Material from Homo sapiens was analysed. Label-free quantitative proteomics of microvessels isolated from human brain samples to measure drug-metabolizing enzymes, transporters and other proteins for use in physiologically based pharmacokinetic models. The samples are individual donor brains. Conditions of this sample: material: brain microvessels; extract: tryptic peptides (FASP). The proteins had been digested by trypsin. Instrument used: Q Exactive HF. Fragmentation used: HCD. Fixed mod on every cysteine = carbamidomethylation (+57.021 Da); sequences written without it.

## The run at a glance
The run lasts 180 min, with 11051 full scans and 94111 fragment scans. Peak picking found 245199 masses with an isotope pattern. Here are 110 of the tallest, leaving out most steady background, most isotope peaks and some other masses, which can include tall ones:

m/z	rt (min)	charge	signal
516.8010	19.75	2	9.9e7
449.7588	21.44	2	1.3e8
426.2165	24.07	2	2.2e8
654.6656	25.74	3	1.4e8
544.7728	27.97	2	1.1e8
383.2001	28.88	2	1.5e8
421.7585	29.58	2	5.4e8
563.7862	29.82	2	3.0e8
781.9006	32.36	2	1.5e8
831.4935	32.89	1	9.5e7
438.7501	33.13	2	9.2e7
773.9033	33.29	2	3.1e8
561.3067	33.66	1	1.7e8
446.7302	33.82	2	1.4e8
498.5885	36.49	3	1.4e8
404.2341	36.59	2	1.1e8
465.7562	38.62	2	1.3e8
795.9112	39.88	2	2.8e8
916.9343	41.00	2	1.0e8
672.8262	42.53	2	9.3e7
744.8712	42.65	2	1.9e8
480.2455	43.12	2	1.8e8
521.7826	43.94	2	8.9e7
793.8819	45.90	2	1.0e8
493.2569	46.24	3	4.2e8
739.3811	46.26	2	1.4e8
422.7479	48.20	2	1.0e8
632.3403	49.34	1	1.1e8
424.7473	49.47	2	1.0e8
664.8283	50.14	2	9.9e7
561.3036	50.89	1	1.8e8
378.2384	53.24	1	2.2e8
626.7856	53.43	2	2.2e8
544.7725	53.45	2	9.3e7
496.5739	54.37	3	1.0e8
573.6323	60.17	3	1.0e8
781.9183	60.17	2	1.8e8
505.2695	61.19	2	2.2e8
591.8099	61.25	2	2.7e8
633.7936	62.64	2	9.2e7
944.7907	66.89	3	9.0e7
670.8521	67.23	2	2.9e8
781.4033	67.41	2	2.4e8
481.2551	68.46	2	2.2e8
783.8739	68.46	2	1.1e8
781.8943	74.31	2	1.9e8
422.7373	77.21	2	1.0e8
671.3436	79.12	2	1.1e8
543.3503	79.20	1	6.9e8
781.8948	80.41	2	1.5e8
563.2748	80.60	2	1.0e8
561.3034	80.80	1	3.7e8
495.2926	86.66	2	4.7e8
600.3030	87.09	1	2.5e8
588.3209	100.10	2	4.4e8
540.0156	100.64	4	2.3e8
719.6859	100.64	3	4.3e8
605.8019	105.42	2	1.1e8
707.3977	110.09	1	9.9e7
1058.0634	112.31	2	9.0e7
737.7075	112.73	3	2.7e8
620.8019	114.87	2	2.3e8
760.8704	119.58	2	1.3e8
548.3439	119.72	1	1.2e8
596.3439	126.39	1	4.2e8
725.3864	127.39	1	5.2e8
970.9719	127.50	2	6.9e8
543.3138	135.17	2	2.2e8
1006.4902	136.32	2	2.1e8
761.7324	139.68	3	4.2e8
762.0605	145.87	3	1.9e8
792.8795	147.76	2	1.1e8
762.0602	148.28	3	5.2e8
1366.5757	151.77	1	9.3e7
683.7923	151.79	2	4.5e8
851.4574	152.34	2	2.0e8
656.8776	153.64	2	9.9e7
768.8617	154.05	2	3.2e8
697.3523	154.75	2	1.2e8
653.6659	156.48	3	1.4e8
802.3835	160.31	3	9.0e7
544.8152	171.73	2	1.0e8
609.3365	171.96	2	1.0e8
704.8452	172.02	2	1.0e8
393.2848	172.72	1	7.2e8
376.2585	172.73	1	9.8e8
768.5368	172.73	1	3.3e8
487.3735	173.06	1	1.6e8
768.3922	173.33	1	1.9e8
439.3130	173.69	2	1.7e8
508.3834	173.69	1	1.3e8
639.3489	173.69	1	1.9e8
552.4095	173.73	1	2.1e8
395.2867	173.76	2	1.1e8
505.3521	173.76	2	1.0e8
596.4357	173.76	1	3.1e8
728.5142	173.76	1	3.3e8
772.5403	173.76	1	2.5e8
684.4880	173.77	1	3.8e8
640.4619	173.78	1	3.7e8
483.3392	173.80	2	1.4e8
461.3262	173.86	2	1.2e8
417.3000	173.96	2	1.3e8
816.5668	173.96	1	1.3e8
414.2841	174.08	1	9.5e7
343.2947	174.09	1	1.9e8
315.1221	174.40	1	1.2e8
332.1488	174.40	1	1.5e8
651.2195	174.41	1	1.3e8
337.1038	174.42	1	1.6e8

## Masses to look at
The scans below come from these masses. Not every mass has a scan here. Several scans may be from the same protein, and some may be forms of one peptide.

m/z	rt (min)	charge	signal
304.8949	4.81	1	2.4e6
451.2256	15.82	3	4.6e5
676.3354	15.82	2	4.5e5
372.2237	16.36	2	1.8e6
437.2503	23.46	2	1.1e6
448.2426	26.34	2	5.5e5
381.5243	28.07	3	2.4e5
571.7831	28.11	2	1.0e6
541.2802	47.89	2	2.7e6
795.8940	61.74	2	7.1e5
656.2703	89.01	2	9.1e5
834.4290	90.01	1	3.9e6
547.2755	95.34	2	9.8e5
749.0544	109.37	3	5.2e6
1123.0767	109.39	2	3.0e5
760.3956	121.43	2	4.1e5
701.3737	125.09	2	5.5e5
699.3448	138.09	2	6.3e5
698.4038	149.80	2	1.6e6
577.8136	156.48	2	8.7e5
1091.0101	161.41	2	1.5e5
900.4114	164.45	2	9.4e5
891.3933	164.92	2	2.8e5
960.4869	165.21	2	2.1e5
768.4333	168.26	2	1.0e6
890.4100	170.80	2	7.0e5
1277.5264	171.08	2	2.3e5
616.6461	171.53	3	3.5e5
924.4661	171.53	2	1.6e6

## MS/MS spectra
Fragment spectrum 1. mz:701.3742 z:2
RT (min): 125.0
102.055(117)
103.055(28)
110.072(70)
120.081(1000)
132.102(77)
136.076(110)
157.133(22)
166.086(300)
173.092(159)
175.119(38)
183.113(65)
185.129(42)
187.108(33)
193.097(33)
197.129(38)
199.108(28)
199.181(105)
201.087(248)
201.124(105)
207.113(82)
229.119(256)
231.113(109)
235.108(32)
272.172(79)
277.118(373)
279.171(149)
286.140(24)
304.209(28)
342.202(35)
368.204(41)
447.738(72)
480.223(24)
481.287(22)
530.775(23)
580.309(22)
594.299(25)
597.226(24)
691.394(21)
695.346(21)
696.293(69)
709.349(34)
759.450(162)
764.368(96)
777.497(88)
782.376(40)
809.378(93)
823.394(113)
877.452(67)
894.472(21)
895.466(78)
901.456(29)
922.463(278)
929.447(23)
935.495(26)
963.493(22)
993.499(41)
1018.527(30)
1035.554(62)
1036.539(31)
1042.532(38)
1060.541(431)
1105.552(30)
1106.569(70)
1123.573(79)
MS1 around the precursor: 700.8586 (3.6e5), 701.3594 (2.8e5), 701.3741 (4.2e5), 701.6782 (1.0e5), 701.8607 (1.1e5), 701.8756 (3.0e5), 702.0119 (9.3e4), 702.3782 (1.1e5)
Call: LDLPNRPETSFL (confident)
Source protein: Myoferlin (MYOF, Q9NZM1)
Peak labels:
102.055(117) immonium E
103.055(28) unassigned
110.072(70) unassigned
120.081(1000) immonium F
132.102(77) y1
136.076(110) unassigned
157.133(22) unassigned
166.086(300) unassigned
173.092(159) unassigned
175.119(38) unassigned
183.113(65) unassigned
185.129(42) unassigned
187.108(33) unassigned
193.097(33) unassigned
197.129(38) unassigned
199.108(28) unassigned
199.181(105) unassigned
201.087(248) unassigned
201.124(105) a2
207.113(82) unassigned
229.119(256) b2
231.113(109) unassigned
235.108(32) unassigned
272.172(79) unassigned
277.118(373) unassigned
279.171(149) y2
286.140(24) unassigned
304.209(28) unassigned
342.202(35) b3
368.204(41) PNR internal
447.738(72) unassigned
480.223(24) unassigned
481.287(22) LPNR internal
530.775(23) y9++
580.309(22) unassigned
594.299(25) PNRPE internal
597.226(24) unassigned
691.394(21) b6-H2O
695.346(21) PNRPET internal
696.293(69) unassigned
709.349(34) unassigned
759.450(162) unassigned
764.368(96) unassigned
777.497(88) unassigned
782.376(40) unassigned
809.378(93) unassigned
823.394(113) unassigned
877.452(67) unassigned
894.472(21) unassigned
895.466(78) unassigned
901.456(29) unassigned
922.463(278) unassigned
929.447(23) unassigned
935.495(26) b8
963.493(22) y8
993.499(41) unassigned
1018.527(30) b9-H2O
1035.554(62) unassigned
1036.539(31) b9
1042.532(38) y9-H2O
1060.541(431) y9
1105.552(30) unassigned
1106.569(70) unassigned
1123.573(79) b10

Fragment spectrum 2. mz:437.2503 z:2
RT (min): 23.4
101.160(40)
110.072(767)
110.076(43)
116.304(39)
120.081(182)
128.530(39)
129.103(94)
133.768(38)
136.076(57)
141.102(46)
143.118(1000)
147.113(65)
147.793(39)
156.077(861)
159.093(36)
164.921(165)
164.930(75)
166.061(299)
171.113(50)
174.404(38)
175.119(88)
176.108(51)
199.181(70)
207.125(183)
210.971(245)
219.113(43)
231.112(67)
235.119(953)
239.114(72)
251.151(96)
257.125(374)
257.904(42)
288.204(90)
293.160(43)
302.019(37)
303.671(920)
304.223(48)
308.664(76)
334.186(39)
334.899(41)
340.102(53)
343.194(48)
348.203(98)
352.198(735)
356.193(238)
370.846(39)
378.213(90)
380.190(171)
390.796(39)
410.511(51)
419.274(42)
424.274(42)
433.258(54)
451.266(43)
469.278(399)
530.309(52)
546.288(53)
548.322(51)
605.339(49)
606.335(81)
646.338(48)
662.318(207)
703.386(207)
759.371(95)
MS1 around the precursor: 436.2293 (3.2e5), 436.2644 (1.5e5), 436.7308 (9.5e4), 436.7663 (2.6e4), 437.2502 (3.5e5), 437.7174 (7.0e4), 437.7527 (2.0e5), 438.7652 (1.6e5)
Call: GIPHLVTH (confident)
Source protein: Small ribosomal subunit protein eS4, X isoform (RPS4X, P62701) (or a close relative)
Peak labels:
101.160(40) unassigned
110.072(767) immonium H
110.076(43) unassigned
116.304(39) unassigned
120.081(182) unassigned
128.530(39) unassigned
129.103(94) unassigned
133.768(38) unassigned
136.076(57) unassigned
141.102(46) unassigned
143.118(1000) a2
147.113(65) unassigned
147.793(39) unassigned
156.077(861) y1
159.093(36) unassigned
164.921(165) unassigned
164.930(75) unassigned
166.061(299) unassigned
171.113(50) b2
174.404(38) unassigned
175.119(88) unassigned
176.108(51) unassigned
199.181(70) unassigned
207.125(183) PH-CO internal
210.971(245) unassigned
219.113(43) unassigned
231.112(67) unassigned
235.119(953) PH internal
239.114(72) y2-H2O
251.151(96) HL internal
257.125(374) y2
257.904(42) unassigned
288.204(90) unassigned
293.160(43) unassigned
302.019(37) unassigned
303.671(920) y5++
304.223(48) unassigned
308.664(76) unassigned
334.186(39) unassigned
334.899(41) unassigned
340.102(53) unassigned
343.194(48) y6-H2O++
348.203(98) IPH internal
352.198(735) y6++
356.193(238) y3
370.846(39) unassigned
378.213(90) unassigned
380.190(171) unassigned
390.796(39) unassigned
410.511(51) unassigned
419.274(42) unassigned
424.274(42) unassigned
433.258(54) unassigned
451.266(43) y4-H2O
469.278(399) y4
530.309(52) unassigned
546.288(53) unassigned
548.322(51) PHLVT internal
605.339(49) unassigned
606.335(81) y5
646.338(48) unassigned
662.318(207) unassigned
703.386(207) y6
759.371(95) unassigned

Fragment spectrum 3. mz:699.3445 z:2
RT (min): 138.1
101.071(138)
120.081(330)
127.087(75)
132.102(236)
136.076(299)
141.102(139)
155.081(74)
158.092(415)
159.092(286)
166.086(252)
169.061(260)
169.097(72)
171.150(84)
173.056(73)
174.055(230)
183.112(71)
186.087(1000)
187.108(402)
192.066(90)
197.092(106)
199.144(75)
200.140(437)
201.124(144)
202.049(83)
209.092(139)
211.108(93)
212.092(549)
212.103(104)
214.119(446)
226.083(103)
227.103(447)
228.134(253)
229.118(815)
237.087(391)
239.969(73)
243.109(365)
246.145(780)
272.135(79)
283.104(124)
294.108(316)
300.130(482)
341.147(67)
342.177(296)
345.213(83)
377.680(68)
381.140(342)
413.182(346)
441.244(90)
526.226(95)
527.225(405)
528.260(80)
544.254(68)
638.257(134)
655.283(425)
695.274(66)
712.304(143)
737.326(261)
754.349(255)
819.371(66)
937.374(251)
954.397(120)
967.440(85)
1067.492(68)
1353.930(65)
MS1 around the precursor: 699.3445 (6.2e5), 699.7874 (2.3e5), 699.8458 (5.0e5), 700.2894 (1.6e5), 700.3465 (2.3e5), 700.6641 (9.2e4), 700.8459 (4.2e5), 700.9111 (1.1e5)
Call: NANPEWNQVVNL (confident)
Source protein: Myoferlin (MYOF, Q9NZM1)
Peak labels:
101.071(138) immonium Q
120.081(330) unassigned
127.087(75) unassigned
132.102(236) y1
136.076(299) unassigned
141.102(139) unassigned
155.081(74) unassigned
158.092(415) a2
159.092(286) immonium W
166.086(252) unassigned
169.061(260) b2-NH3
169.097(72) unassigned
171.150(84) unassigned
173.056(73) unassigned
174.055(230) unassigned
183.112(71) unassigned
186.087(1000) b2
187.108(402) unassigned
192.066(90) unassigned
197.092(106) unassigned
199.144(75) unassigned
200.140(437) unassigned
201.124(144) unassigned
202.049(83) unassigned
209.092(139) unassigned
211.108(93) unassigned
212.092(549) unassigned
212.103(104) unassigned
214.119(446) unassigned
226.083(103) unassigned
227.103(447) unassigned
228.134(253) y2-H2O
229.118(815) y2-NH3
237.087(391) unassigned
239.969(73) unassigned
243.109(365) unassigned
246.145(780) y2
272.135(79) a3
283.104(124) b3-NH3
294.108(316) unassigned
300.130(482) b3
341.147(67) NPE internal
342.177(296) NQV internal
345.213(83) y3
377.680(68) unassigned
381.140(342) unassigned
413.182(346) PEW internal
441.244(90) NQVV internal
526.226(95) b5
527.225(405) NPEW internal
528.260(80) WNQV internal
544.254(68) unassigned
638.257(134) unassigned
655.283(425) PEWNQ internal
695.274(66) b6-NH3
712.304(143) b6
737.326(261) unassigned
754.349(255) PEWNQV internal
819.371(66) unassigned
937.374(251) b8-NH3
954.397(120) b8
967.440(85) unassigned
1067.492(68) unassigned
1353.930(65) unassigned

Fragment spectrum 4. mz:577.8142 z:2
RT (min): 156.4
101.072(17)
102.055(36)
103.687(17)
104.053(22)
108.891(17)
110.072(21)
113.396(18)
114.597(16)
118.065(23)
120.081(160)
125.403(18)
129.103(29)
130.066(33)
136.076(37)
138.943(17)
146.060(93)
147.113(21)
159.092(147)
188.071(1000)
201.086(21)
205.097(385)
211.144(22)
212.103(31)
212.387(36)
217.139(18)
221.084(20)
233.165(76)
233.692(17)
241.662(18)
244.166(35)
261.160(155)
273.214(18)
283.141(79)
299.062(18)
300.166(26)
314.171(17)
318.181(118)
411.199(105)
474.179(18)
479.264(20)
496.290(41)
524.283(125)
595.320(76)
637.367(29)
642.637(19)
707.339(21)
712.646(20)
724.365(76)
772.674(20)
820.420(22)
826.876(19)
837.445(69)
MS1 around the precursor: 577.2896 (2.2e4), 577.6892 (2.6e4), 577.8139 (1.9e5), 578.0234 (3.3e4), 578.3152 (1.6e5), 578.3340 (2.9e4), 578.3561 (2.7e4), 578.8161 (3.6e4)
Call: IPANQLAELW (confident)
Source protein: Myoferlin (MYOF, Q9NZM1)
Peak labels:
101.072(17) immonium Q
102.055(36) immonium E
103.687(17) unassigned
104.053(22) unassigned
108.891(17) unassigned
110.072(21) unassigned
113.396(18) unassigned
114.597(16) unassigned
118.065(23) unassigned
120.081(160) unassigned
125.403(18) unassigned
129.103(29) unassigned
130.066(33) unassigned
136.076(37) unassigned
138.943(17) unassigned
146.060(93) unassigned
147.113(21) unassigned
159.092(147) immonium W
188.071(1000) unassigned
201.086(21) unassigned
205.097(385) y1
211.144(22) b2
212.103(31) unassigned
212.387(36) unassigned
217.139(18) unassigned
221.084(20) unassigned
233.165(76) unassigned
233.692(17) unassigned
241.662(18) unassigned
244.166(35) unassigned
261.160(155) unassigned
273.214(18) unassigned
283.141(79) PAN internal
299.062(18) unassigned
300.166(26) unassigned
314.171(17) LAE internal
318.181(118) y2
411.199(105) PANQ internal
474.179(18) unassigned
479.264(20) unassigned
496.290(41) a5
524.283(125) b5
595.320(76) PANQLA internal
637.367(29) b6
642.637(19) unassigned
707.339(21) unassigned
712.646(20) unassigned
724.365(76) unassigned
772.674(20) unassigned
820.420(22) b8-NH3
826.876(19) unassigned
837.445(69) b8

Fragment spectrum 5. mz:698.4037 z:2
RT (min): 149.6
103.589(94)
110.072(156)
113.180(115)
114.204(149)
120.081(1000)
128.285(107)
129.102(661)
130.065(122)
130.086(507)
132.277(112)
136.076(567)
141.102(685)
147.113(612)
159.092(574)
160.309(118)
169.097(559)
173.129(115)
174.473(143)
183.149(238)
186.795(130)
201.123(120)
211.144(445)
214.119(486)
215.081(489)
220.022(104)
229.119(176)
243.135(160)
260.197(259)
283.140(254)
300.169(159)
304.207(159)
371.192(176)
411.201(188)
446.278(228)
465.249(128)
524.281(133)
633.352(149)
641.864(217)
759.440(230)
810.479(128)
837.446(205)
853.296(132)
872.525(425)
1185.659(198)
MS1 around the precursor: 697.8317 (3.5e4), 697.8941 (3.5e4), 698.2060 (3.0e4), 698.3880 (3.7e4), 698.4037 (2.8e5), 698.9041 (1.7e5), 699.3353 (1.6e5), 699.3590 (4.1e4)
Relative to scan 4, this peptide measures about 241.18 Da heavier. Shared peaks include scan 4's b2, b5 and b8. Moved by the same mass: scan 4's y1 to 446.278 (y3 here).
Call: IPANQLAELWLK (confident)
Source protein: Myoferlin (MYOF, Q9NZM1)
Peak labels:
103.589(94) unassigned
110.072(156) unassigned
113.180(115) unassigned
114.204(149) unassigned
120.081(1000) unassigned
128.285(107) unassigned
129.102(661) y1-H2O
130.065(122) unassigned
130.086(507) y1-NH3
132.277(112) unassigned
136.076(567) unassigned
141.102(685) unassigned
147.113(612) y1
159.092(574) immonium W
160.309(118) unassigned
169.097(559) unassigned
173.129(115) unassigned
174.473(143) unassigned
183.149(238) a2
186.795(130) unassigned
201.123(120) unassigned
211.144(445) b2
214.119(486) unassigned
215.081(489) unassigned
220.022(104) unassigned
229.119(176) unassigned
243.135(160) unassigned
260.197(259) y2
283.140(254) PAN internal
300.169(159) unassigned
304.207(159) unassigned
371.192(176) unassigned
411.201(188) PANQ internal
446.278(228) y3
465.249(128) unassigned
524.281(133) b5
633.352(149) y11-NH3++
641.864(217) y11++
759.440(230) y6
810.479(128) unassigned
837.446(205) b8
853.296(132) unassigned
872.525(425) y7
1185.659(198) y10

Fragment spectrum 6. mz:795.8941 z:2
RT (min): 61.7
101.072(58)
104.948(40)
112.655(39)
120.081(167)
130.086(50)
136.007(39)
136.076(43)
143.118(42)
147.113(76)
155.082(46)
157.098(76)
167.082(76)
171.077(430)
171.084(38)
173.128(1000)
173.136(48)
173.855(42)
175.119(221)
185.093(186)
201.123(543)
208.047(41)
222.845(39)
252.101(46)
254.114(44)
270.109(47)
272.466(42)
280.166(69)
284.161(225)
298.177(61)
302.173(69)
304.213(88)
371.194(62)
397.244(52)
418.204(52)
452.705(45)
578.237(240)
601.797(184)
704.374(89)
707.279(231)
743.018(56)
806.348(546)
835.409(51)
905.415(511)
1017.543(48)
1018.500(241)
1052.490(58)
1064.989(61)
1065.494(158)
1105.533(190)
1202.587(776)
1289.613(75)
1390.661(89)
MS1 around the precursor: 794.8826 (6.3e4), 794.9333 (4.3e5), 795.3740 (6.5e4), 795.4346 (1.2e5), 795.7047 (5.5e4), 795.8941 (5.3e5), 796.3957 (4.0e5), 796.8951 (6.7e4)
Call: SITSPSLVVECGGER (confident)
Source protein: Myoferlin (MYOF, Q9NZM1)
Peak labels:
101.072(58) unassigned
104.948(40) unassigned
112.655(39) unassigned
120.081(167) unassigned
130.086(50) unassigned
136.007(39) unassigned
136.076(43) unassigned
143.118(42) unassigned
147.113(76) unassigned
155.082(46) unassigned
157.098(76) SP-CO internal
167.082(76) SP-H2O internal
171.077(430) unassigned
171.084(38) unassigned
173.128(1000) a2
173.136(48) unassigned
173.855(42) unassigned
175.119(221) y1
185.093(186) SP internal
201.123(543) b2
208.047(41) unassigned
222.845(39) unassigned
252.101(46) unassigned
254.114(44) unassigned
270.109(47) unassigned
272.466(42) unassigned
280.166(69) PSL-H2O internal
284.161(225) b3-H2O
298.177(61) PSL internal
302.173(69) b3
304.213(88) unassigned
371.194(62) b4-H2O
397.244(52) PSLV internal
418.204(52) y4
452.705(45) unassigned
578.237(240) y5
601.797(184) y11++
704.374(89) unassigned
707.279(231) y6
743.018(56) unassigned
806.348(546) y7
835.409(51) unassigned
905.415(511) y8
1017.543(48) unassigned
1018.500(241) y9
1052.490(58) unassigned
1064.989(61) unassigned
1065.494(158) unassigned
1105.533(190) y10
1202.587(776) y11
1289.613(75) y12
1390.661(89) y13

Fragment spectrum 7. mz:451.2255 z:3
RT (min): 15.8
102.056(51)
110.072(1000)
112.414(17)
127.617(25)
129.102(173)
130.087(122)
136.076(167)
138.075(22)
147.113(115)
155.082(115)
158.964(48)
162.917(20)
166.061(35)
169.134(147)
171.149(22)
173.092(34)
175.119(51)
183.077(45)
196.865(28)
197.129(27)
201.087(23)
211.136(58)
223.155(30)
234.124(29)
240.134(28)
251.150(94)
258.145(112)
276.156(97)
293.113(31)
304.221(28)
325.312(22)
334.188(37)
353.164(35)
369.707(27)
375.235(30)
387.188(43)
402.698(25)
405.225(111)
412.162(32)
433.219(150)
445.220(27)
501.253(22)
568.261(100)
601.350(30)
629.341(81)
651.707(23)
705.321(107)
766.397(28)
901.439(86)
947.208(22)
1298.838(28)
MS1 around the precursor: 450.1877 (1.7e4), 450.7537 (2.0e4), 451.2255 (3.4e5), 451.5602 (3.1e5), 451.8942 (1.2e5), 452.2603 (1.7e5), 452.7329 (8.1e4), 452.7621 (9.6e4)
Call: EALHPVHYEEK (confident)
Source protein: Amine oxidase [flavin-containing] A (MAOA, P21397)
Peak labels:
102.056(51) a1
110.072(1000) immonium H
112.414(17) unassigned
127.617(25) unassigned
129.102(173) y1-H2O
130.087(122) y1-NH3
136.076(167) immonium Y
138.075(22) unassigned
147.113(115) y1
155.082(115) unassigned
158.964(48) unassigned
162.917(20) unassigned
166.061(35) unassigned
169.134(147) PV-CO internal
171.149(22) unassigned
173.092(34) a2
175.119(51) unassigned
183.077(45) b2-H2O
196.865(28) unassigned
197.129(27) PV internal
201.087(23) b2
211.136(58) unassigned
223.155(30) LH-CO internal
234.124(29) unassigned
240.134(28) unassigned
251.150(94) LH internal
258.145(112) y2-H2O
276.156(97) y2
293.113(31) YE internal
304.221(28) unassigned
325.312(22) unassigned
334.188(37) HPV internal
353.164(35) y5++
369.707(27) unassigned
375.235(30) unassigned
387.188(43) y3-H2O
402.698(25) y6++
405.225(111) unassigned
412.162(32) unassigned
433.219(150) b4-H2O
445.220(27) precursor-H2O+++
501.253(22) unassigned
568.261(100) y4
601.350(30) unassigned
629.341(81) b6-H2O
651.707(23) unassigned
705.321(107) y5
766.397(28) b7-H2O
901.439(86) y7
947.208(22) unassigned
1298.838(28) unassigned

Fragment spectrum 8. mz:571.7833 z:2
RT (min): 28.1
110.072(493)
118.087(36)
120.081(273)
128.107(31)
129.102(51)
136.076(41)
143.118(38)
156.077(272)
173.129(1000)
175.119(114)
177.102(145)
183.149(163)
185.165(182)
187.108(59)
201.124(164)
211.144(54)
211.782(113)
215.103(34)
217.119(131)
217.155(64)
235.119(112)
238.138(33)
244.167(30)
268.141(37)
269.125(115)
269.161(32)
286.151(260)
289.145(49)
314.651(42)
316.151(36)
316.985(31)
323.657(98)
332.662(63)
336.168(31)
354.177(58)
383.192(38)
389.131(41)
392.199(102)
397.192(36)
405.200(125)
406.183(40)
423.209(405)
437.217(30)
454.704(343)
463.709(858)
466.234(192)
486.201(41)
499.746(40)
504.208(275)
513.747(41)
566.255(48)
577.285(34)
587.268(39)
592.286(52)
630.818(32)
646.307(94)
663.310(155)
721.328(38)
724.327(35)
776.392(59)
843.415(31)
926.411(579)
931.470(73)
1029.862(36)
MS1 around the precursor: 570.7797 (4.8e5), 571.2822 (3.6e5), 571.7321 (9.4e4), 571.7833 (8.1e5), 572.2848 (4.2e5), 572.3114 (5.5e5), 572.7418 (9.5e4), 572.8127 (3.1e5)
Call: ERHPGSFDVV (confident)
Source protein: Small ribosomal subunit protein eS4, X isoform (RPS4X, P62701) (or a close relative)
Peak labels:
110.072(493) immonium H
118.087(36) y1
120.081(273) immonium F
128.107(31) unassigned
129.102(51) unassigned
136.076(41) unassigned
143.118(38) unassigned
156.077(272) unassigned
173.129(1000) unassigned
175.119(114) unassigned
177.102(145) unassigned
183.149(163) unassigned
185.165(182) unassigned
187.108(59) DV-CO internal
201.124(164) unassigned
211.144(54) unassigned
211.782(113) unassigned
215.103(34) DV internal
217.119(131) unassigned
217.155(64) y2
235.119(112) HP internal
238.138(33) unassigned
244.167(30) unassigned
268.141(37) b2-H2O
269.125(115) b2-NH3
269.161(32) unassigned
286.151(260) b2
289.145(49) b5++
314.651(42) unassigned
316.151(36) unassigned
316.985(31) unassigned
323.657(98) b6-H2O++
332.662(63) b6++
336.168(31) unassigned
354.177(58) unassigned
383.192(38) unassigned
389.131(41) unassigned
392.199(102) unassigned
397.192(36) b7-H2O++
405.200(125) b3-H2O
406.183(40) b3-NH3
423.209(405) b3
437.217(30) unassigned
454.704(343) b8-H2O++
463.709(858) b8++
466.234(192) unassigned
486.201(41) unassigned
499.746(40) unassigned
504.208(275) PGSFD internal
513.747(41) unassigned
566.255(48) unassigned
577.285(34) b5
587.268(39) unassigned
592.286(52) unassigned
630.818(32) unassigned
646.307(94) b6-H2O
663.310(155) unassigned
721.328(38) unassigned
724.327(35) unassigned
776.392(59) unassigned
843.415(31) unassigned
926.411(579) b8
931.470(73) unassigned
1029.862(36) unassigned

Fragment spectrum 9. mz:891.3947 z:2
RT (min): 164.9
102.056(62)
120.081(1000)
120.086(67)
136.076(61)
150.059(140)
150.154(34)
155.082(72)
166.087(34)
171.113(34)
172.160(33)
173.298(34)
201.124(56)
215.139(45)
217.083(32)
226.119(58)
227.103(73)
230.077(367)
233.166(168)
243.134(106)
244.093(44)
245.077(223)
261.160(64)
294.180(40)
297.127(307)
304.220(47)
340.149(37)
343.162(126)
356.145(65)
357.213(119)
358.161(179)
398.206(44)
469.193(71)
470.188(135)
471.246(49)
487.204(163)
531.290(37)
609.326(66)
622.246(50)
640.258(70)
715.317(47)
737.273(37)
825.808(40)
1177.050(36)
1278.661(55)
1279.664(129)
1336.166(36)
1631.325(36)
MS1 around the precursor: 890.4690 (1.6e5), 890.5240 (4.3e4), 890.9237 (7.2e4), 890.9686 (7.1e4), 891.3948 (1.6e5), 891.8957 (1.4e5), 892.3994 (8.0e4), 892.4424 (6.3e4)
Call: EDLELDPEENSTLFM (fairly confident)
Source protein: Exocyst complex component 4 (EXOC4, Q96A65)
Peak labels:
102.056(62) a1
120.081(1000) immonium F
120.086(67) unassigned
136.076(61) unassigned
150.059(140) y1
150.154(34) unassigned
155.082(72) unassigned
166.087(34) unassigned
171.113(34) unassigned
172.160(33) unassigned
173.298(34) unassigned
201.124(56) unassigned
215.139(45) TL internal
217.083(32) a2
226.119(58) unassigned
227.103(73) PE internal
230.077(367) unassigned
233.166(168) LF-CO internal
243.134(106) LE internal
244.093(44) EN internal
245.077(223) b2
261.160(64) LF internal
294.180(40) unassigned
297.127(307) y2
304.220(47) unassigned
340.149(37) b3-H2O
343.162(126) unassigned
356.145(65) PEE internal
357.213(119) unassigned
358.161(179) b3
398.206(44) unassigned
469.193(71) b4-H2O
470.188(135) PEEN internal
471.246(49) DLEL internal
487.204(163) b4
531.290(37) unassigned
609.326(66) unassigned
622.246(50) unassigned
640.258(70) unassigned
715.317(47) b6
737.273(37) unassigned
825.808(40) unassigned
1177.050(36) unassigned
1278.661(55) unassigned
1279.664(129) unassigned
1336.166(36) unassigned
1631.325(36) unassigned

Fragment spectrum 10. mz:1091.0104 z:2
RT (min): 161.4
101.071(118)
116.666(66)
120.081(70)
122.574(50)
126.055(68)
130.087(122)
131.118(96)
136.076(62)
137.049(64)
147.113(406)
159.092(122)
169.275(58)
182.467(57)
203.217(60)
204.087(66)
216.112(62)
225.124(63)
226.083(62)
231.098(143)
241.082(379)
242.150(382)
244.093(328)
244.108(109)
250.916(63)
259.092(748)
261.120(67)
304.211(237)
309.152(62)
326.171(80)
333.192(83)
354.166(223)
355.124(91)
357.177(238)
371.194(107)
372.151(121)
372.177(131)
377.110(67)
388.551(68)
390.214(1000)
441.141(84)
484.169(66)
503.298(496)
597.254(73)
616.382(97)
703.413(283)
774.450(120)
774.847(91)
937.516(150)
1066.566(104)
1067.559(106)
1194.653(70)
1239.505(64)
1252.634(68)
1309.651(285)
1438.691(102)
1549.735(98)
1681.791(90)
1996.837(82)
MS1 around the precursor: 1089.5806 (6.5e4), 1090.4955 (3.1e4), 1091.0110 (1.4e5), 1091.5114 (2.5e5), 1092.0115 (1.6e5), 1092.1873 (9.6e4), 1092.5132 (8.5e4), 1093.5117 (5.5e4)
Call: EELQDQEGWEYASLIGWK (confident)
Source protein: Myoferlin (MYOF, Q9NZM1)
Peak labels:
101.071(118) immonium Q
116.666(66) unassigned
120.081(70) unassigned
122.574(50) unassigned
126.055(68) unassigned
130.087(122) y1-NH3
131.118(96) unassigned
136.076(62) immonium Y
137.049(64) unassigned
147.113(406) y1
159.092(122) immonium W
169.275(58) unassigned
182.467(57) unassigned
203.217(60) unassigned
204.087(66) unassigned
216.112(62) GW-CO internal
225.124(63) unassigned
226.083(62) unassigned
231.098(143) a2
241.082(379) b2-H2O
242.150(382) LQ internal
244.093(328) QD internal
244.108(109) GW internal
250.916(63) unassigned
259.092(748) b2
261.120(67) unassigned
304.211(237) unassigned
309.152(62) unassigned
326.171(80) unassigned
333.192(83) y2
354.166(223) b3-H2O
355.124(91) unassigned
357.177(238) LQD internal
371.194(107) ELQ internal
372.151(121) QDQ internal
372.177(131) b3
377.110(67) unassigned
388.551(68) unassigned
390.214(1000) y3
441.141(84) unassigned
484.169(66) unassigned
503.298(496) y4
597.254(73) b5-H2O
616.382(97) y5
703.413(283) y6
774.450(120) y7
774.847(91) unassigned
937.516(150) y8
1066.566(104) y9
1067.559(106) unassigned
1194.653(70) unassigned
1239.505(64) unassigned
1252.634(68) y10
1309.651(285) y11
1438.691(102) y12
1549.735(98) y13-NH3
1681.791(90) y14
1996.837(82) unassigned

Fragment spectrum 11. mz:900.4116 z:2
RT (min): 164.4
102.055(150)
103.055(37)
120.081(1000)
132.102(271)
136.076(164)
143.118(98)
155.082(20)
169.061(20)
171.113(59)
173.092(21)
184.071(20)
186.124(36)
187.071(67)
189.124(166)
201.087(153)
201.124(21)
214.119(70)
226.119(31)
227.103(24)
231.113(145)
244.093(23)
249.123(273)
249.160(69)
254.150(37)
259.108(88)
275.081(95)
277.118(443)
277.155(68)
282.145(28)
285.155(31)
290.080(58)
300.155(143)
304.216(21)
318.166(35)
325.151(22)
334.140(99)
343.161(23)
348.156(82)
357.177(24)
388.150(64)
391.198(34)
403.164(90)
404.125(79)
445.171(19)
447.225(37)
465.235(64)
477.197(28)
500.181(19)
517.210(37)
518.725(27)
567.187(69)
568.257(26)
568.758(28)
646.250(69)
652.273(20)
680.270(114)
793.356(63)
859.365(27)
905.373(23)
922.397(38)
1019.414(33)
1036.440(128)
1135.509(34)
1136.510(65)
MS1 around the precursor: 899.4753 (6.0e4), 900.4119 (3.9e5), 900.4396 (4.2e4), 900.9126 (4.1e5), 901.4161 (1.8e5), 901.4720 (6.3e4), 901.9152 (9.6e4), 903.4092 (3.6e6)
Call: IYNCELENVAEFEGL (confident)
Source protein: Myoferlin (MYOF, Q9NZM1)
Peak labels:
102.055(150) immonium E
103.055(37) unassigned
120.081(1000) immonium F
132.102(271) y1
136.076(164) immonium Y
143.118(98) unassigned
155.082(20) unassigned
169.061(20) EG-H2O internal
171.113(59) y2-H2O
173.092(21) AE-CO internal
184.071(20) unassigned
186.124(36) NV-CO internal
187.071(67) EG internal
189.124(166) y2
201.087(153) AE internal
201.124(21) unassigned
214.119(70) NV internal
226.119(31) unassigned
227.103(24) unassigned
231.113(145) unassigned
244.093(23) EN internal
249.123(273) EF-CO internal
249.160(69) a2
254.150(37) unassigned
259.108(88) EF-H2O internal
275.081(95) NC internal
277.118(443) EF internal
277.155(68) b2
282.145(28) unassigned
285.155(31) NVA internal
290.080(58) CE internal
300.155(143) y3-H2O
304.216(21) unassigned
318.166(35) y3
325.151(22) ENV-H2O internal
334.140(99) FEG internal
343.161(23) ENV internal
348.156(82) AEF internal
357.177(24) LEN internal
388.150(64) unassigned
391.198(34) b3
403.164(90) CEL internal
404.125(79) NCE internal
445.171(19) unassigned
447.225(37) y4-H2O
465.235(64) y4
477.197(28) AEFE internal
500.181(19) unassigned
517.210(37) NCEL internal
518.725(27) unassigned
567.187(69) YNCE internal
568.257(26) unassigned
568.758(28) unassigned
646.250(69) unassigned
652.273(20) a5
680.270(114) b5
793.356(63) b6
859.365(27) unassigned
905.373(23) b7-NH3
922.397(38) b7
1019.414(33) b8-NH3
1036.440(128) b8
1135.509(34) b9
1136.510(65) unassigned

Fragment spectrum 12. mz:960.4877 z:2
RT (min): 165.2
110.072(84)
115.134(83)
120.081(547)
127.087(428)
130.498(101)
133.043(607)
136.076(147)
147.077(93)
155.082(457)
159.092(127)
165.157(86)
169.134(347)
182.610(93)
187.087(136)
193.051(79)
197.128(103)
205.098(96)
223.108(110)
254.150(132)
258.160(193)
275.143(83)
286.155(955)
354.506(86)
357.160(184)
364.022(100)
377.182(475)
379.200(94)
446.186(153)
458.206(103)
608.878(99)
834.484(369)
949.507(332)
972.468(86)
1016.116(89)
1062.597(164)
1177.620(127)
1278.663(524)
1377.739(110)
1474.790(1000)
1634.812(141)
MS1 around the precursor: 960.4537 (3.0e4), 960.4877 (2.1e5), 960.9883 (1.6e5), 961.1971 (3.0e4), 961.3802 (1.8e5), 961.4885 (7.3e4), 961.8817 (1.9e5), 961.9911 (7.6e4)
Call: VWCPVTDLDSIQFALR (confident)
Source protein: V-type proton ATPase 116 kDa subunit a 1 (ATP6V0A1, Q93050)
Peak labels:
110.072(84) unassigned
115.134(83) unassigned
120.081(547) immonium F
127.087(428) unassigned
130.498(101) unassigned
133.043(607) immonium C(cam)
136.076(147) unassigned
147.077(93) unassigned
155.082(457) unassigned
159.092(127) immonium W
165.157(86) unassigned
169.134(347) PV-CO internal
182.610(93) unassigned
187.087(136) unassigned
193.051(79) unassigned
197.128(103) PV internal
205.098(96) unassigned
223.108(110) unassigned
254.150(132) unassigned
258.160(193) a2
275.143(83) unassigned
286.155(955) b2
354.506(86) unassigned
357.160(184) CPV internal
364.022(100) unassigned
377.182(475) unassigned
379.200(94) unassigned
446.186(153) b3
458.206(103) CPVT internal
608.878(99) unassigned
834.484(369) y7
949.507(332) y8
972.468(86) unassigned
1016.116(89) unassigned
1062.597(164) y9
1177.620(127) y10
1278.663(524) y11
1377.739(110) y12
1474.790(1000) y13
1634.812(141) y14

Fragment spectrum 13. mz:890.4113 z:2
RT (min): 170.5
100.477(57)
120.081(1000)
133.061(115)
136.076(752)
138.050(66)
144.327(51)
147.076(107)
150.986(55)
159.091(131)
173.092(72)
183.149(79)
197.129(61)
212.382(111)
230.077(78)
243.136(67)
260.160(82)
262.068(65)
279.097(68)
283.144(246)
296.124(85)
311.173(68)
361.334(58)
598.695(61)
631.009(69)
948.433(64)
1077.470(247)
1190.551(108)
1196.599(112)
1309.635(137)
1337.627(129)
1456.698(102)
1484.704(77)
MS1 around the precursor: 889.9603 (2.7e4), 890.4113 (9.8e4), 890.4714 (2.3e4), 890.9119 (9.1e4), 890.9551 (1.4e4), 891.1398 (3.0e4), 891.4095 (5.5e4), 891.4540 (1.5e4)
Call: RGNNPFFDELFFYN (fairly confident)
Source protein: Myoferlin (MYOF, Q9NZM1)
Peak labels:
100.477(57) unassigned
120.081(1000) immonium F
133.061(115) y1
136.076(752) immonium Y
138.050(66) unassigned
144.327(51) unassigned
147.076(107) unassigned
150.986(55) unassigned
159.091(131) unassigned
173.092(72) unassigned
183.149(79) unassigned
197.129(61) unassigned
212.382(111) unassigned
230.077(78) unassigned
243.136(67) EL internal
260.160(82) unassigned
262.068(65) unassigned
279.097(68) y2-NH3
283.144(246) unassigned
296.124(85) y2
311.173(68) unassigned
361.334(58) unassigned
598.695(61) unassigned
631.009(69) unassigned
948.433(64) b8
1077.470(247) b9
1190.551(108) b10
1196.599(112) unassigned
1309.635(137) a11
1337.627(129) b11
1456.698(102) a12
1484.704(77) b12

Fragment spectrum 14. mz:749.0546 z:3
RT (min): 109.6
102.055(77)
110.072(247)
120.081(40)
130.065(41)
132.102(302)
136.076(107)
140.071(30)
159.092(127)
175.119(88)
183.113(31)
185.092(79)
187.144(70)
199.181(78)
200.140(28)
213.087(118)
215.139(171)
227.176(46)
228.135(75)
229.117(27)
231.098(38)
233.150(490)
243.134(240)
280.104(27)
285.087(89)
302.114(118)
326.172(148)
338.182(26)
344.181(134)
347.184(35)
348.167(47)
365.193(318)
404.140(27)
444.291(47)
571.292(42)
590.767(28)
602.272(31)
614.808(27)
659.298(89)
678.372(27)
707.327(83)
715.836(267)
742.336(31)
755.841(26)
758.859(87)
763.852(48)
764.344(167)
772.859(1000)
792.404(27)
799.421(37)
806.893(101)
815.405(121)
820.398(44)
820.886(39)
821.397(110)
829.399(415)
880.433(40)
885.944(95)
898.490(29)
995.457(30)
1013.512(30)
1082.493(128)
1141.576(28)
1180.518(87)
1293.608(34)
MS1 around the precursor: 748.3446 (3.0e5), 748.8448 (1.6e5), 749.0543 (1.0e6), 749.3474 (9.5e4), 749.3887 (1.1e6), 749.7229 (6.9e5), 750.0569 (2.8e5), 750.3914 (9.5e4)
Call: LNHPVTHVDQSSDNIIIETL (confident)
Source protein: Amine oxidase [flavin-containing] A (MAOA, P21397)
Peak labels:
102.055(77) immonium E
110.072(247) immonium H
120.081(40) unassigned
130.065(41) unassigned
132.102(302) y1
136.076(107) unassigned
140.071(30) unassigned
159.092(127) unassigned
175.119(88) unassigned
183.113(31) unassigned
185.092(79) unassigned
187.144(70) unassigned
199.181(78) II-CO internal
200.140(28) a2
213.087(118) ET-H2O internal
215.139(171) y2-H2O
227.176(46) II internal
228.135(75) b2
229.117(27) unassigned
231.098(38) ET internal
233.150(490) y2
243.134(240) IE internal
280.104(27) unassigned
285.087(89) unassigned
302.114(118) unassigned
326.172(148) unassigned
338.182(26) VTH internal
344.181(134) y3-H2O
347.184(35) b3-H2O
348.167(47) b3-NH3
365.193(318) b3
404.140(27) SSDN internal
444.291(47) unassigned
571.292(42) b10++
590.767(28) unassigned
602.272(31) unassigned
614.808(27) b11++
659.298(89) unassigned
678.372(27) unassigned
707.327(83) b13-NH3++
715.836(267) b13++
742.336(31) unassigned
755.841(26) unassigned
758.859(87) unassigned
763.852(48) b14-H2O++
764.344(167) b14-NH3++
772.859(1000) b14++
792.404(27) y14++
799.421(37) b7
806.893(101) unassigned
815.405(121) unassigned
820.398(44) b15-H2O++
820.886(39) b15-NH3++
821.397(110) unassigned
829.399(415) b15++
880.433(40) unassigned
885.944(95) b16++
898.490(29) b8
995.457(30) unassigned
1013.512(30) b9
1082.493(128) unassigned
1141.576(28) b10
1180.518(87) unassigned
1293.608(34) unassigned

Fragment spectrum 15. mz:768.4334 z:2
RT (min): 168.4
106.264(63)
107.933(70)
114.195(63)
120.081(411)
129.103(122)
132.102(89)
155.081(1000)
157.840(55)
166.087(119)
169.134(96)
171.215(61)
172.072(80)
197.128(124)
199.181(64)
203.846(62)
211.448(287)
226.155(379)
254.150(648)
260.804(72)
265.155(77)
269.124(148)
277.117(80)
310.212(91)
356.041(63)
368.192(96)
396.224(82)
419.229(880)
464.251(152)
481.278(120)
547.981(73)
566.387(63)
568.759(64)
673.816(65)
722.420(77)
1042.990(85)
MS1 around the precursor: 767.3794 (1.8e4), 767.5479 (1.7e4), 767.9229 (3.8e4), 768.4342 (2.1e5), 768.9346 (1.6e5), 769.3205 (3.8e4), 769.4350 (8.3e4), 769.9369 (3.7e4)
Call: GNPVLQLNPALPGVF (confident)
Source protein: V-type proton ATPase 116 kDa subunit a 1 (ATP6V0A1, Q93050)
Peak labels:
106.264(63) unassigned
107.933(70) unassigned
114.195(63) unassigned
120.081(411) immonium F
129.103(122) unassigned
132.102(89) unassigned
155.081(1000) unassigned
157.840(55) unassigned
166.087(119) y1
169.134(96) unassigned
171.215(61) unassigned
172.072(80) b2
197.128(124) unassigned
199.181(64) unassigned
203.846(62) unassigned
211.448(287) unassigned
226.155(379) unassigned
254.150(648) PGV internal
260.804(72) unassigned
265.155(77) y2
269.124(148) b3
277.117(80) unassigned
310.212(91) PVL internal
356.041(63) unassigned
368.192(96) b4
396.224(82) LNPA internal
419.229(880) y4
464.251(152) b5-NH3
481.278(120) b5
547.981(73) unassigned
566.387(63) unassigned
568.759(64) unassigned
673.816(65) unassigned
722.420(77) b7
1042.990(85) unassigned

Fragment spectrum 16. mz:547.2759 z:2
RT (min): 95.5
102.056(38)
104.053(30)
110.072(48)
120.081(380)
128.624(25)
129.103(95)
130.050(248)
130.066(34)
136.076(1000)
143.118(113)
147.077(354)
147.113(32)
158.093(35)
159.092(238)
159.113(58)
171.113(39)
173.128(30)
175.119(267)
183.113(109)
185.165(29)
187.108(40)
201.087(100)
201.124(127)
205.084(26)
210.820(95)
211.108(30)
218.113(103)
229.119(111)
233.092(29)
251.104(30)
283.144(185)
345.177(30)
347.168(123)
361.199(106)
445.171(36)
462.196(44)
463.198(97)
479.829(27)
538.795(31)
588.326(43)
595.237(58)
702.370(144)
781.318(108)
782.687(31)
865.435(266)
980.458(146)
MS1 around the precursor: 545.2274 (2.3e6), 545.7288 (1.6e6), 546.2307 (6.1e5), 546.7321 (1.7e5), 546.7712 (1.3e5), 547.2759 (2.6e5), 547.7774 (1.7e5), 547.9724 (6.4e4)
Call: LDYNNLWR (confident)
Source protein: Amine oxidase [flavin-containing] A (MAOA, P21397)
Peak labels:
102.056(38) unassigned
104.053(30) unassigned
110.072(48) unassigned
120.081(380) unassigned
128.624(25) unassigned
129.103(95) unassigned
130.050(248) unassigned
130.066(34) unassigned
136.076(1000) immonium Y
143.118(113) unassigned
147.077(354) unassigned
147.113(32) unassigned
158.093(35) y1-NH3
159.092(238) immonium W
159.113(58) unassigned
171.113(39) unassigned
173.128(30) unassigned
175.119(267) y1
183.113(109) unassigned
185.165(29) unassigned
187.108(40) unassigned
201.087(100) unassigned
201.124(127) a2
205.084(26) unassigned
210.820(95) unassigned
211.108(30) b2-H2O
218.113(103) unassigned
229.119(111) b2
233.092(29) unassigned
251.104(30) unassigned
283.144(185) unassigned
345.177(30) unassigned
347.168(123) unassigned
361.199(106) y2
445.171(36) unassigned
462.196(44) unassigned
463.198(97) unassigned
479.829(27) unassigned
538.795(31) unassigned
588.326(43) y4
595.237(58) unassigned
702.370(144) y5
781.318(108) unassigned
782.687(31) unassigned
865.435(266) y6
980.458(146) y7

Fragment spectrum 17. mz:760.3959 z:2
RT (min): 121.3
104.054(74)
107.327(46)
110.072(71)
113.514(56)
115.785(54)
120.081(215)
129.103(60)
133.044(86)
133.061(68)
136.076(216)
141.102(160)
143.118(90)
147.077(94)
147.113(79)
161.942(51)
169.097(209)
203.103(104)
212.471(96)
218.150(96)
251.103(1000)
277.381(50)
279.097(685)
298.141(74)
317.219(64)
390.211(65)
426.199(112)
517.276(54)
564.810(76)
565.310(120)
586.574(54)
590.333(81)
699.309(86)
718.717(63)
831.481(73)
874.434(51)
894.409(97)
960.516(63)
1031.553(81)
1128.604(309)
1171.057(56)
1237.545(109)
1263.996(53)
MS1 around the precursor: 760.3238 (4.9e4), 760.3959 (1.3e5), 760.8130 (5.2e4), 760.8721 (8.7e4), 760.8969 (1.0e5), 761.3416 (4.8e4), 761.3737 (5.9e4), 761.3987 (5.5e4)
Call: DYLPAEQLCIVAK (confident)
Source protein: Myoferlin (MYOF, Q9NZM1)
Peak labels:
104.054(74) unassigned
107.327(46) unassigned
110.072(71) unassigned
113.514(56) unassigned
115.785(54) unassigned
120.081(215) unassigned
129.103(60) y1-H2O
133.044(86) immonium C(cam)
133.061(68) unassigned
136.076(216) immonium Y
141.102(160) PA-CO internal
143.118(90) unassigned
147.077(94) unassigned
147.113(79) y1
161.942(51) unassigned
169.097(209) PA internal
203.103(104) unassigned
212.471(96) unassigned
218.150(96) y2
251.103(1000) a2
277.381(50) unassigned
279.097(685) b2
298.141(74) PAE internal
317.219(64) y3
390.211(65) unassigned
426.199(112) PAEQ internal
517.276(54) unassigned
564.810(76) y10++
565.310(120) unassigned
586.574(54) unassigned
590.333(81) y5
699.309(86) PAEQLC internal
718.717(63) unassigned
831.481(73) y7
874.434(51) unassigned
894.409(97) unassigned
960.516(63) y8
1031.553(81) y9
1128.604(309) y10
1171.057(56) unassigned
1237.545(109) unassigned
1263.996(53) unassigned

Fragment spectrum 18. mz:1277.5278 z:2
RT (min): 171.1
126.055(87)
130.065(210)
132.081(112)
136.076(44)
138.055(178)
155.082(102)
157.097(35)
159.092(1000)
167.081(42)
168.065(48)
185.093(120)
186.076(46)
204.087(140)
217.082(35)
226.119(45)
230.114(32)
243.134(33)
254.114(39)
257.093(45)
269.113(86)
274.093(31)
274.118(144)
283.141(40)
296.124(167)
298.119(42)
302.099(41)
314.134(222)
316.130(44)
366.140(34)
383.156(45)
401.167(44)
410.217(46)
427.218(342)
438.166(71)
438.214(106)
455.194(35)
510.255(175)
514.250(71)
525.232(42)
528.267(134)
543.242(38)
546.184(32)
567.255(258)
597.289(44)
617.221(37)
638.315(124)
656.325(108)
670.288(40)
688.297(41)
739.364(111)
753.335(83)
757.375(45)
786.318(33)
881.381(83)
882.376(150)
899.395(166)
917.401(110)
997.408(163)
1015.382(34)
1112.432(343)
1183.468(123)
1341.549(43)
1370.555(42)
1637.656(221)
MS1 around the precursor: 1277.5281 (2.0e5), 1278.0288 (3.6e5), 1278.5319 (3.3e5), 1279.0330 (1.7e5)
Call: AASPSELTCPPGWEWEDDAWSY (fairly confident)
Source protein: Myoferlin (MYOF, Q9NZM1)
Peak labels:
126.055(87) unassigned
130.065(210) unassigned
132.081(112) unassigned
136.076(44) immonium Y
138.055(178) unassigned
155.082(102) unassigned
157.097(35) unassigned
159.092(1000) immonium W
167.081(42) unassigned
168.065(48) unassigned
185.093(120) unassigned
186.076(46) unassigned
204.087(140) unassigned
217.082(35) unassigned
226.119(45) unassigned
230.114(32) b3
243.134(33) unassigned
254.114(39) unassigned
257.093(45) unassigned
269.113(86) y2
274.093(31) unassigned
274.118(144) unassigned
283.141(40) unassigned
296.124(167) PSE-H2O internal
298.119(42) unassigned
302.099(41) DDA internal
314.134(222) PSE internal
316.130(44) unassigned
366.140(34) unassigned
383.156(45) unassigned
401.167(44) SPSE internal
410.217(46) unassigned
427.218(342) PSEL internal
438.166(71) unassigned
438.214(106) PPGW internal
455.194(35) y3
510.255(175) unassigned
514.250(71) unassigned
525.232(42) b6-H2O
528.267(134) PSELT internal
543.242(38) b6
546.184(32) WEDD internal
567.255(258) PPGWE internal
597.289(44) unassigned
617.221(37) unassigned
638.315(124) b7-H2O
656.325(108) b7
670.288(40) unassigned
688.297(41) PSELTC internal
739.364(111) b8-H2O
753.335(83) PPGWEW internal
757.375(45) b8
786.318(33) unassigned
881.381(83) unassigned
882.376(150) unassigned
899.395(166) b9-H2O
917.401(110) b9
997.408(163) unassigned
1015.382(34) unassigned
1112.432(343) unassigned
1183.468(123) unassigned
1341.549(43) unassigned
1370.555(42) unassigned
1637.656(221) y13

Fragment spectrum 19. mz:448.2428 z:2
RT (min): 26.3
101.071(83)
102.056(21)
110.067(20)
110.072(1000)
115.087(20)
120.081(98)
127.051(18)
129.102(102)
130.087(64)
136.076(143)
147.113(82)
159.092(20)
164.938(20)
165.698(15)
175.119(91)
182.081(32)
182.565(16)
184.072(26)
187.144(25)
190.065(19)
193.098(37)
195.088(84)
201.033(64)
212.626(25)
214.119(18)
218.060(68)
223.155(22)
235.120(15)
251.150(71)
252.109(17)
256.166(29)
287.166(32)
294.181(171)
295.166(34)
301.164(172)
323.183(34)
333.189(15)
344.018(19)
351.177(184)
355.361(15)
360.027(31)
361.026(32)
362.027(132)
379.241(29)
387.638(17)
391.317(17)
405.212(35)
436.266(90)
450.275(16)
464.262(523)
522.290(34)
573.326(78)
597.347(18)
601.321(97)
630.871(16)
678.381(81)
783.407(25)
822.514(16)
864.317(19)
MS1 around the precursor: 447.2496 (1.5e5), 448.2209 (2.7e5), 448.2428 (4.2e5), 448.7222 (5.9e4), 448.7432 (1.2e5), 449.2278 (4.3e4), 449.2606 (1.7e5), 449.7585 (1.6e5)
Call: HGGVIHIY (fairly confident)
Source protein: RNA-binding protein 39 (RBM39, Q14498)
Peak labels:
101.071(83) unassigned
102.056(21) unassigned
110.067(20) unassigned
110.072(1000) immonium H
115.087(20) unassigned
120.081(98) unassigned
127.051(18) unassigned
129.102(102) unassigned
130.087(64) unassigned
136.076(143) immonium Y
147.113(82) unassigned
159.092(20) unassigned
164.938(20) unassigned
165.698(15) unassigned
175.119(91) unassigned
182.081(32) y1
182.565(16) unassigned
184.072(26) unassigned
187.144(25) unassigned
190.065(19) unassigned
193.098(37) unassigned
195.088(84) b2
201.033(64) unassigned
212.626(25) unassigned
214.119(18) GGV internal
218.060(68) unassigned
223.155(22) IH-CO internal
235.120(15) unassigned
251.150(71) IH internal
252.109(17) b3
256.166(29) unassigned
287.166(32) unassigned
294.181(171) unassigned
295.166(34) y2
301.164(172) b6++
323.183(34) a4
333.189(15) unassigned
344.018(19) unassigned
351.177(184) b4
355.361(15) unassigned
360.027(31) unassigned
361.026(32) unassigned
362.027(132) unassigned
379.241(29) unassigned
387.638(17) unassigned
391.317(17) unassigned
405.212(35) unassigned
436.266(90) a5
450.275(16) unassigned
464.262(523) b5
522.290(34) unassigned
573.326(78) a6
597.347(18) unassigned
601.321(97) b6
630.871(16) unassigned
678.381(81) unassigned
783.407(25) unassigned
822.514(16) unassigned
864.317(19) unassigned

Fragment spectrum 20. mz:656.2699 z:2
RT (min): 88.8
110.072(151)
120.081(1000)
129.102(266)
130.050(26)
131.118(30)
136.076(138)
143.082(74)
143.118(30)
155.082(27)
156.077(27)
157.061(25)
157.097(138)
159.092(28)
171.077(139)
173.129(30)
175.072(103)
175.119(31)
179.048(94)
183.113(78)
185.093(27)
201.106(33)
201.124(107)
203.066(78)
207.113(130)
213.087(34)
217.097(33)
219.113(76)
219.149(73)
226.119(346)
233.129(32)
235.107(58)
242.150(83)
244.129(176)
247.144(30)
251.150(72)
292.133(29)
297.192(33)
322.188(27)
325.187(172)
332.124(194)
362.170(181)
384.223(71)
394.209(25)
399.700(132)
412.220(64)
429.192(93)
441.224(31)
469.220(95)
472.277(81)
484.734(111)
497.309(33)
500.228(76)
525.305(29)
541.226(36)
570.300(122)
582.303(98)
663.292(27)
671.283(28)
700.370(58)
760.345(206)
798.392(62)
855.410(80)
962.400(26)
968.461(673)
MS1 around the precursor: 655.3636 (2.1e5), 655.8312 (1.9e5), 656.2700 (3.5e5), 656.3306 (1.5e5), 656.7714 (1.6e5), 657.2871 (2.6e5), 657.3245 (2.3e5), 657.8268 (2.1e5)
Call: DSFSDPYAHIC (confident)
Source protein: Myoferlin (MYOF, Q9NZM1)
Peak labels:
110.072(151) immonium H
120.081(1000) immonium F
129.102(266) unassigned
130.050(26) unassigned
131.118(30) unassigned
136.076(138) immonium Y
143.082(74) unassigned
143.118(30) unassigned
155.082(27) unassigned
156.077(27) unassigned
157.061(25) unassigned
157.097(138) unassigned
159.092(28) unassigned
171.077(139) unassigned
173.129(30) unassigned
175.072(103) a2
175.119(31) unassigned
179.048(94) y1
183.113(78) unassigned
185.093(27) unassigned
201.106(33) unassigned
201.124(107) unassigned
203.066(78) b2
207.113(130) unassigned
213.087(34) unassigned
217.097(33) unassigned
219.113(76) unassigned
219.149(73) unassigned
226.119(346) unassigned
233.129(32) unassigned
235.107(58) unassigned
242.150(83) unassigned
244.129(176) unassigned
247.144(30) unassigned
251.150(72) unassigned
292.133(29) y2
297.192(33) unassigned
322.188(27) AHI internal
325.187(172) unassigned
332.124(194) b3-H2O
362.170(181) unassigned
384.223(71) unassigned
394.209(25) unassigned
399.700(132) unassigned
412.220(64) unassigned
429.192(93) y3
441.224(31) unassigned
469.220(95) PYAH internal
472.277(81) unassigned
484.734(111) unassigned
497.309(33) unassigned
500.228(76) y4
525.305(29) unassigned
541.226(36) unassigned
570.300(122) unassigned
582.303(98) PYAHI internal
663.292(27) y5
671.283(28) unassigned
700.370(58) unassigned
760.345(206) y6
798.392(62) unassigned
855.410(80) unassigned
962.400(26) y8
968.461(673) unassigned

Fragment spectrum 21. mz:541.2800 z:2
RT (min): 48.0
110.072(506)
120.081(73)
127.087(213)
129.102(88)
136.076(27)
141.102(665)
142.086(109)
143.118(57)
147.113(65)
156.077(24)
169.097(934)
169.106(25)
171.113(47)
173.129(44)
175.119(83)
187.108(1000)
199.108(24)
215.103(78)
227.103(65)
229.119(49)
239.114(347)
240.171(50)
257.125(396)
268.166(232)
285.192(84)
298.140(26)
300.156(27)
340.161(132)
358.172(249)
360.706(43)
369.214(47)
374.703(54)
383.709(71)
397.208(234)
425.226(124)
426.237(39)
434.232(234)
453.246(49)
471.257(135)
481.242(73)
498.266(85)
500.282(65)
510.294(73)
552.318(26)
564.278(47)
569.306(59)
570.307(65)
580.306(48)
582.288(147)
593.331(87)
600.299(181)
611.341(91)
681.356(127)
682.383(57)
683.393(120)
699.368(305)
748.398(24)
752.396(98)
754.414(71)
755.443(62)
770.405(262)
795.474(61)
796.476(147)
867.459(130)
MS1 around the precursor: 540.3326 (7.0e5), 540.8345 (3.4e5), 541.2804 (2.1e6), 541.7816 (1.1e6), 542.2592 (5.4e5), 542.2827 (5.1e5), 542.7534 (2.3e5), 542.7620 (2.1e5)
Call: DVPAVEITHT (confident)
Source protein: Amine oxidase [flavin-containing] A (MAOA, P21397)
Peak labels:
110.072(506) immonium H
120.081(73) unassigned
127.087(213) unassigned
129.102(88) unassigned
136.076(27) unassigned
141.102(665) PA-CO internal
142.086(109) unassigned
143.118(57) AV-CO internal
147.113(65) unassigned
156.077(24) unassigned
169.097(934) PA internal
169.106(25) unassigned
171.113(47) AV internal
173.129(44) unassigned
175.119(83) unassigned
187.108(1000) a2
199.108(24) unassigned
215.103(78) b2
227.103(65) unassigned
229.119(49) VE internal
239.114(347) y2-H2O
240.171(50) unassigned
257.125(396) y2
268.166(232) VPA internal
285.192(84) unassigned
298.140(26) unassigned
300.156(27) AVE internal
340.161(132) y3-H2O
358.172(249) y3
360.706(43) unassigned
369.214(47) unassigned
374.703(54) unassigned
383.709(71) unassigned
397.208(234) PAVE internal
425.226(124) y8-H2O++
426.237(39) unassigned
434.232(234) y8++
453.246(49) y4-H2O
471.257(135) y4
481.242(73) EITH internal
498.266(85) unassigned
500.282(65) unassigned
510.294(73) PAVEI internal
552.318(26) unassigned
564.278(47) unassigned
569.306(59) unassigned
570.307(65) unassigned
580.306(48) unassigned
582.288(147) y5-H2O
593.331(87) unassigned
600.299(181) y5
611.341(91) PAVEIT internal
681.356(127) y6-H2O
682.383(57) unassigned
683.393(120) unassigned
699.368(305) y6
748.398(24) unassigned
752.396(98) y7-H2O
754.414(71) unassigned
755.443(62) unassigned
770.405(262) y7
795.474(61) unassigned
796.476(147) unassigned
867.459(130) y8

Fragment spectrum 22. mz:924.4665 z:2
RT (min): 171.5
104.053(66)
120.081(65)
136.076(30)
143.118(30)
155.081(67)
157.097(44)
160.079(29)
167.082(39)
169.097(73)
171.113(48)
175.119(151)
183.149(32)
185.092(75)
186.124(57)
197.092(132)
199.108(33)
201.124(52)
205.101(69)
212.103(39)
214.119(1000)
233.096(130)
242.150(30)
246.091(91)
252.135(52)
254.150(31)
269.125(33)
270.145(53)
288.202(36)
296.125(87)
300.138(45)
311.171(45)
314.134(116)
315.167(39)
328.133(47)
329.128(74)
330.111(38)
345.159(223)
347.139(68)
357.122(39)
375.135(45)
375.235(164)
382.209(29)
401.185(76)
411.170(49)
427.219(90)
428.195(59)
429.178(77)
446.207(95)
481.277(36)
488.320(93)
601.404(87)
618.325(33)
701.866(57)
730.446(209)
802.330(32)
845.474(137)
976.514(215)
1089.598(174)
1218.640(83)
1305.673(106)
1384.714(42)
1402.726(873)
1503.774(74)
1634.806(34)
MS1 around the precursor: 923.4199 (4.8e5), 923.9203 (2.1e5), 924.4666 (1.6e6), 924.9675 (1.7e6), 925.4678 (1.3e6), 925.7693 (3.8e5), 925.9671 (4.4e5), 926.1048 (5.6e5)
Call: VNMTPSELMDEIISIR (confident)
Source protein: Myoferlin (MYOF, Q9NZM1)
Peak labels:
104.053(66) immonium M
120.081(65) unassigned
136.076(30) unassigned
143.118(30) unassigned
155.081(67) unassigned
157.097(44) PS-CO internal
160.079(29) unassigned
167.082(39) PS-H2O internal
169.097(73) unassigned
171.113(48) TP-CO internal
175.119(151) y1
183.149(32) unassigned
185.092(75) PS internal
186.124(57) a2
197.092(132) b2-NH3
199.108(33) TP internal
201.124(52) IS internal
205.101(69) MT-CO internal
212.103(39) unassigned
214.119(1000) b2
233.096(130) MT internal
242.150(30) unassigned
246.091(91) NM internal
252.135(52) unassigned
254.150(31) unassigned
269.125(33) unassigned
270.145(53) unassigned
288.202(36) y2
296.125(87) PSE-H2O internal
300.138(45) unassigned
311.171(45) unassigned
314.134(116) PSE internal
315.167(39) unassigned
328.133(47) b3-NH3
329.128(74) NMT-H2O internal
330.111(38) unassigned
345.159(223) b3
347.139(68) NMT internal
357.122(39) unassigned
375.135(45) unassigned
375.235(164) y3
382.209(29) unassigned
401.185(76) unassigned
411.170(49) unassigned
427.219(90) PSEL internal
428.195(59) b4-H2O
429.178(77) b4-NH3
446.207(95) b4
481.277(36) unassigned
488.320(93) y4
601.404(87) y5
618.325(33) unassigned
701.866(57) y12++
730.446(209) y6
802.330(32) unassigned
845.474(137) y7
976.514(215) y8
1089.598(174) y9
1218.640(83) y10
1305.673(106) y11
1384.714(42) y12-H2O
1402.726(873) y12
1503.774(74) y13
1634.806(34) y14

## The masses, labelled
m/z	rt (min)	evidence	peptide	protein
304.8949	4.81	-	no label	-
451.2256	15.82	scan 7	EALHPVHYEEK	MAOA
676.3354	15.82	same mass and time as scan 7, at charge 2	EALHPVHYEEK	MAOA
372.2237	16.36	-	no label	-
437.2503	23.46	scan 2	GIPHLVTH	RPS4X (or a close relative)
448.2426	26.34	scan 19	HGGVIHIY	RBM39
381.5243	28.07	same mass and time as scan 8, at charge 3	ERHPGSFDVV	RPS4X (or a close relative)
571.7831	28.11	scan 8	ERHPGSFDVV	RPS4X (or a close relative)
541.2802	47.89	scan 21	DVPAVEITHT	MAOA
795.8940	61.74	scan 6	SITSPSLVVECGGER	MYOF
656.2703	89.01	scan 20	DSFSDPYAHIC	MYOF
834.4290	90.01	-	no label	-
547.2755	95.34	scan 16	LDYNNLWR	MAOA
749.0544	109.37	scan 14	LNHPVTHVDQSSDNIIIETL	MAOA
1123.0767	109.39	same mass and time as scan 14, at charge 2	LNHPVTHVDQSSDNIIIETL	MAOA
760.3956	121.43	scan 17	DYLPAEQLCIVAK	MYOF
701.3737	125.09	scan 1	LDLPNRPETSFL	MYOF
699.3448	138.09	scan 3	NANPEWNQVVNL	MYOF
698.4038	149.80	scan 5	IPANQLAELWLK	MYOF
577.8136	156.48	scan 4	IPANQLAELW	MYOF
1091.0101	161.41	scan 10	EELQDQEGWEYASLIGWK	MYOF
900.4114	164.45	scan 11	IYNCELENVAEFEGL	MYOF
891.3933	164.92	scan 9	EDLELDPEENSTLFM	EXOC4
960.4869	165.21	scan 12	VWCPVTDLDSIQFALR	ATP6V0A1
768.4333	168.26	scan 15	GNPVLQLNPALPGVF	ATP6V0A1
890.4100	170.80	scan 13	RGNNPFFDELFFYN	MYOF
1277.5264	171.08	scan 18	AASPSELTCPPGWEWEDDAWSY	MYOF
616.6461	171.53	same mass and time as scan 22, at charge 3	VNMTPSELMDEIISIR	MYOF
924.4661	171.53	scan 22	VNMTPSELMDEIISIR	MYOF

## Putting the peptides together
- Scans 1, 3, 4, 5, 6, 10, 11, 13, 17, 18, 20 and 22: 12 peptides of Myoferlin (MYOF, Q9NZM1). These scans cover residues 235-264, 416-427, 682-693, 961-982, 1043-1060, 1157-1167, 1323-1337, 1480-1494, 1853-1865 and 1996-2007 of its 2061 residues.
- Scans 2 and 8: 2 peptides of Small ribosomal subunit protein eS4, X isoform (RPS4X, P62701). These scans cover residues 135-142 and 199-208 of its 263 residues. Each could also come from a close relative.
- Scans 7, 14, 16 and 21: 4 peptides of Amine oxidase [flavin-containing] A (MAOA, P21397). These scans cover residues 122-129, 240-259, 385-395 and 480-489 of its 527 residues.
- Scans 12 and 15: 2 peptides of V-type proton ATPase 116 kDa subunit a 1 (ATP6V0A1, Q93050). These scans cover residues 323-338 and 496-510 of its 837 residues.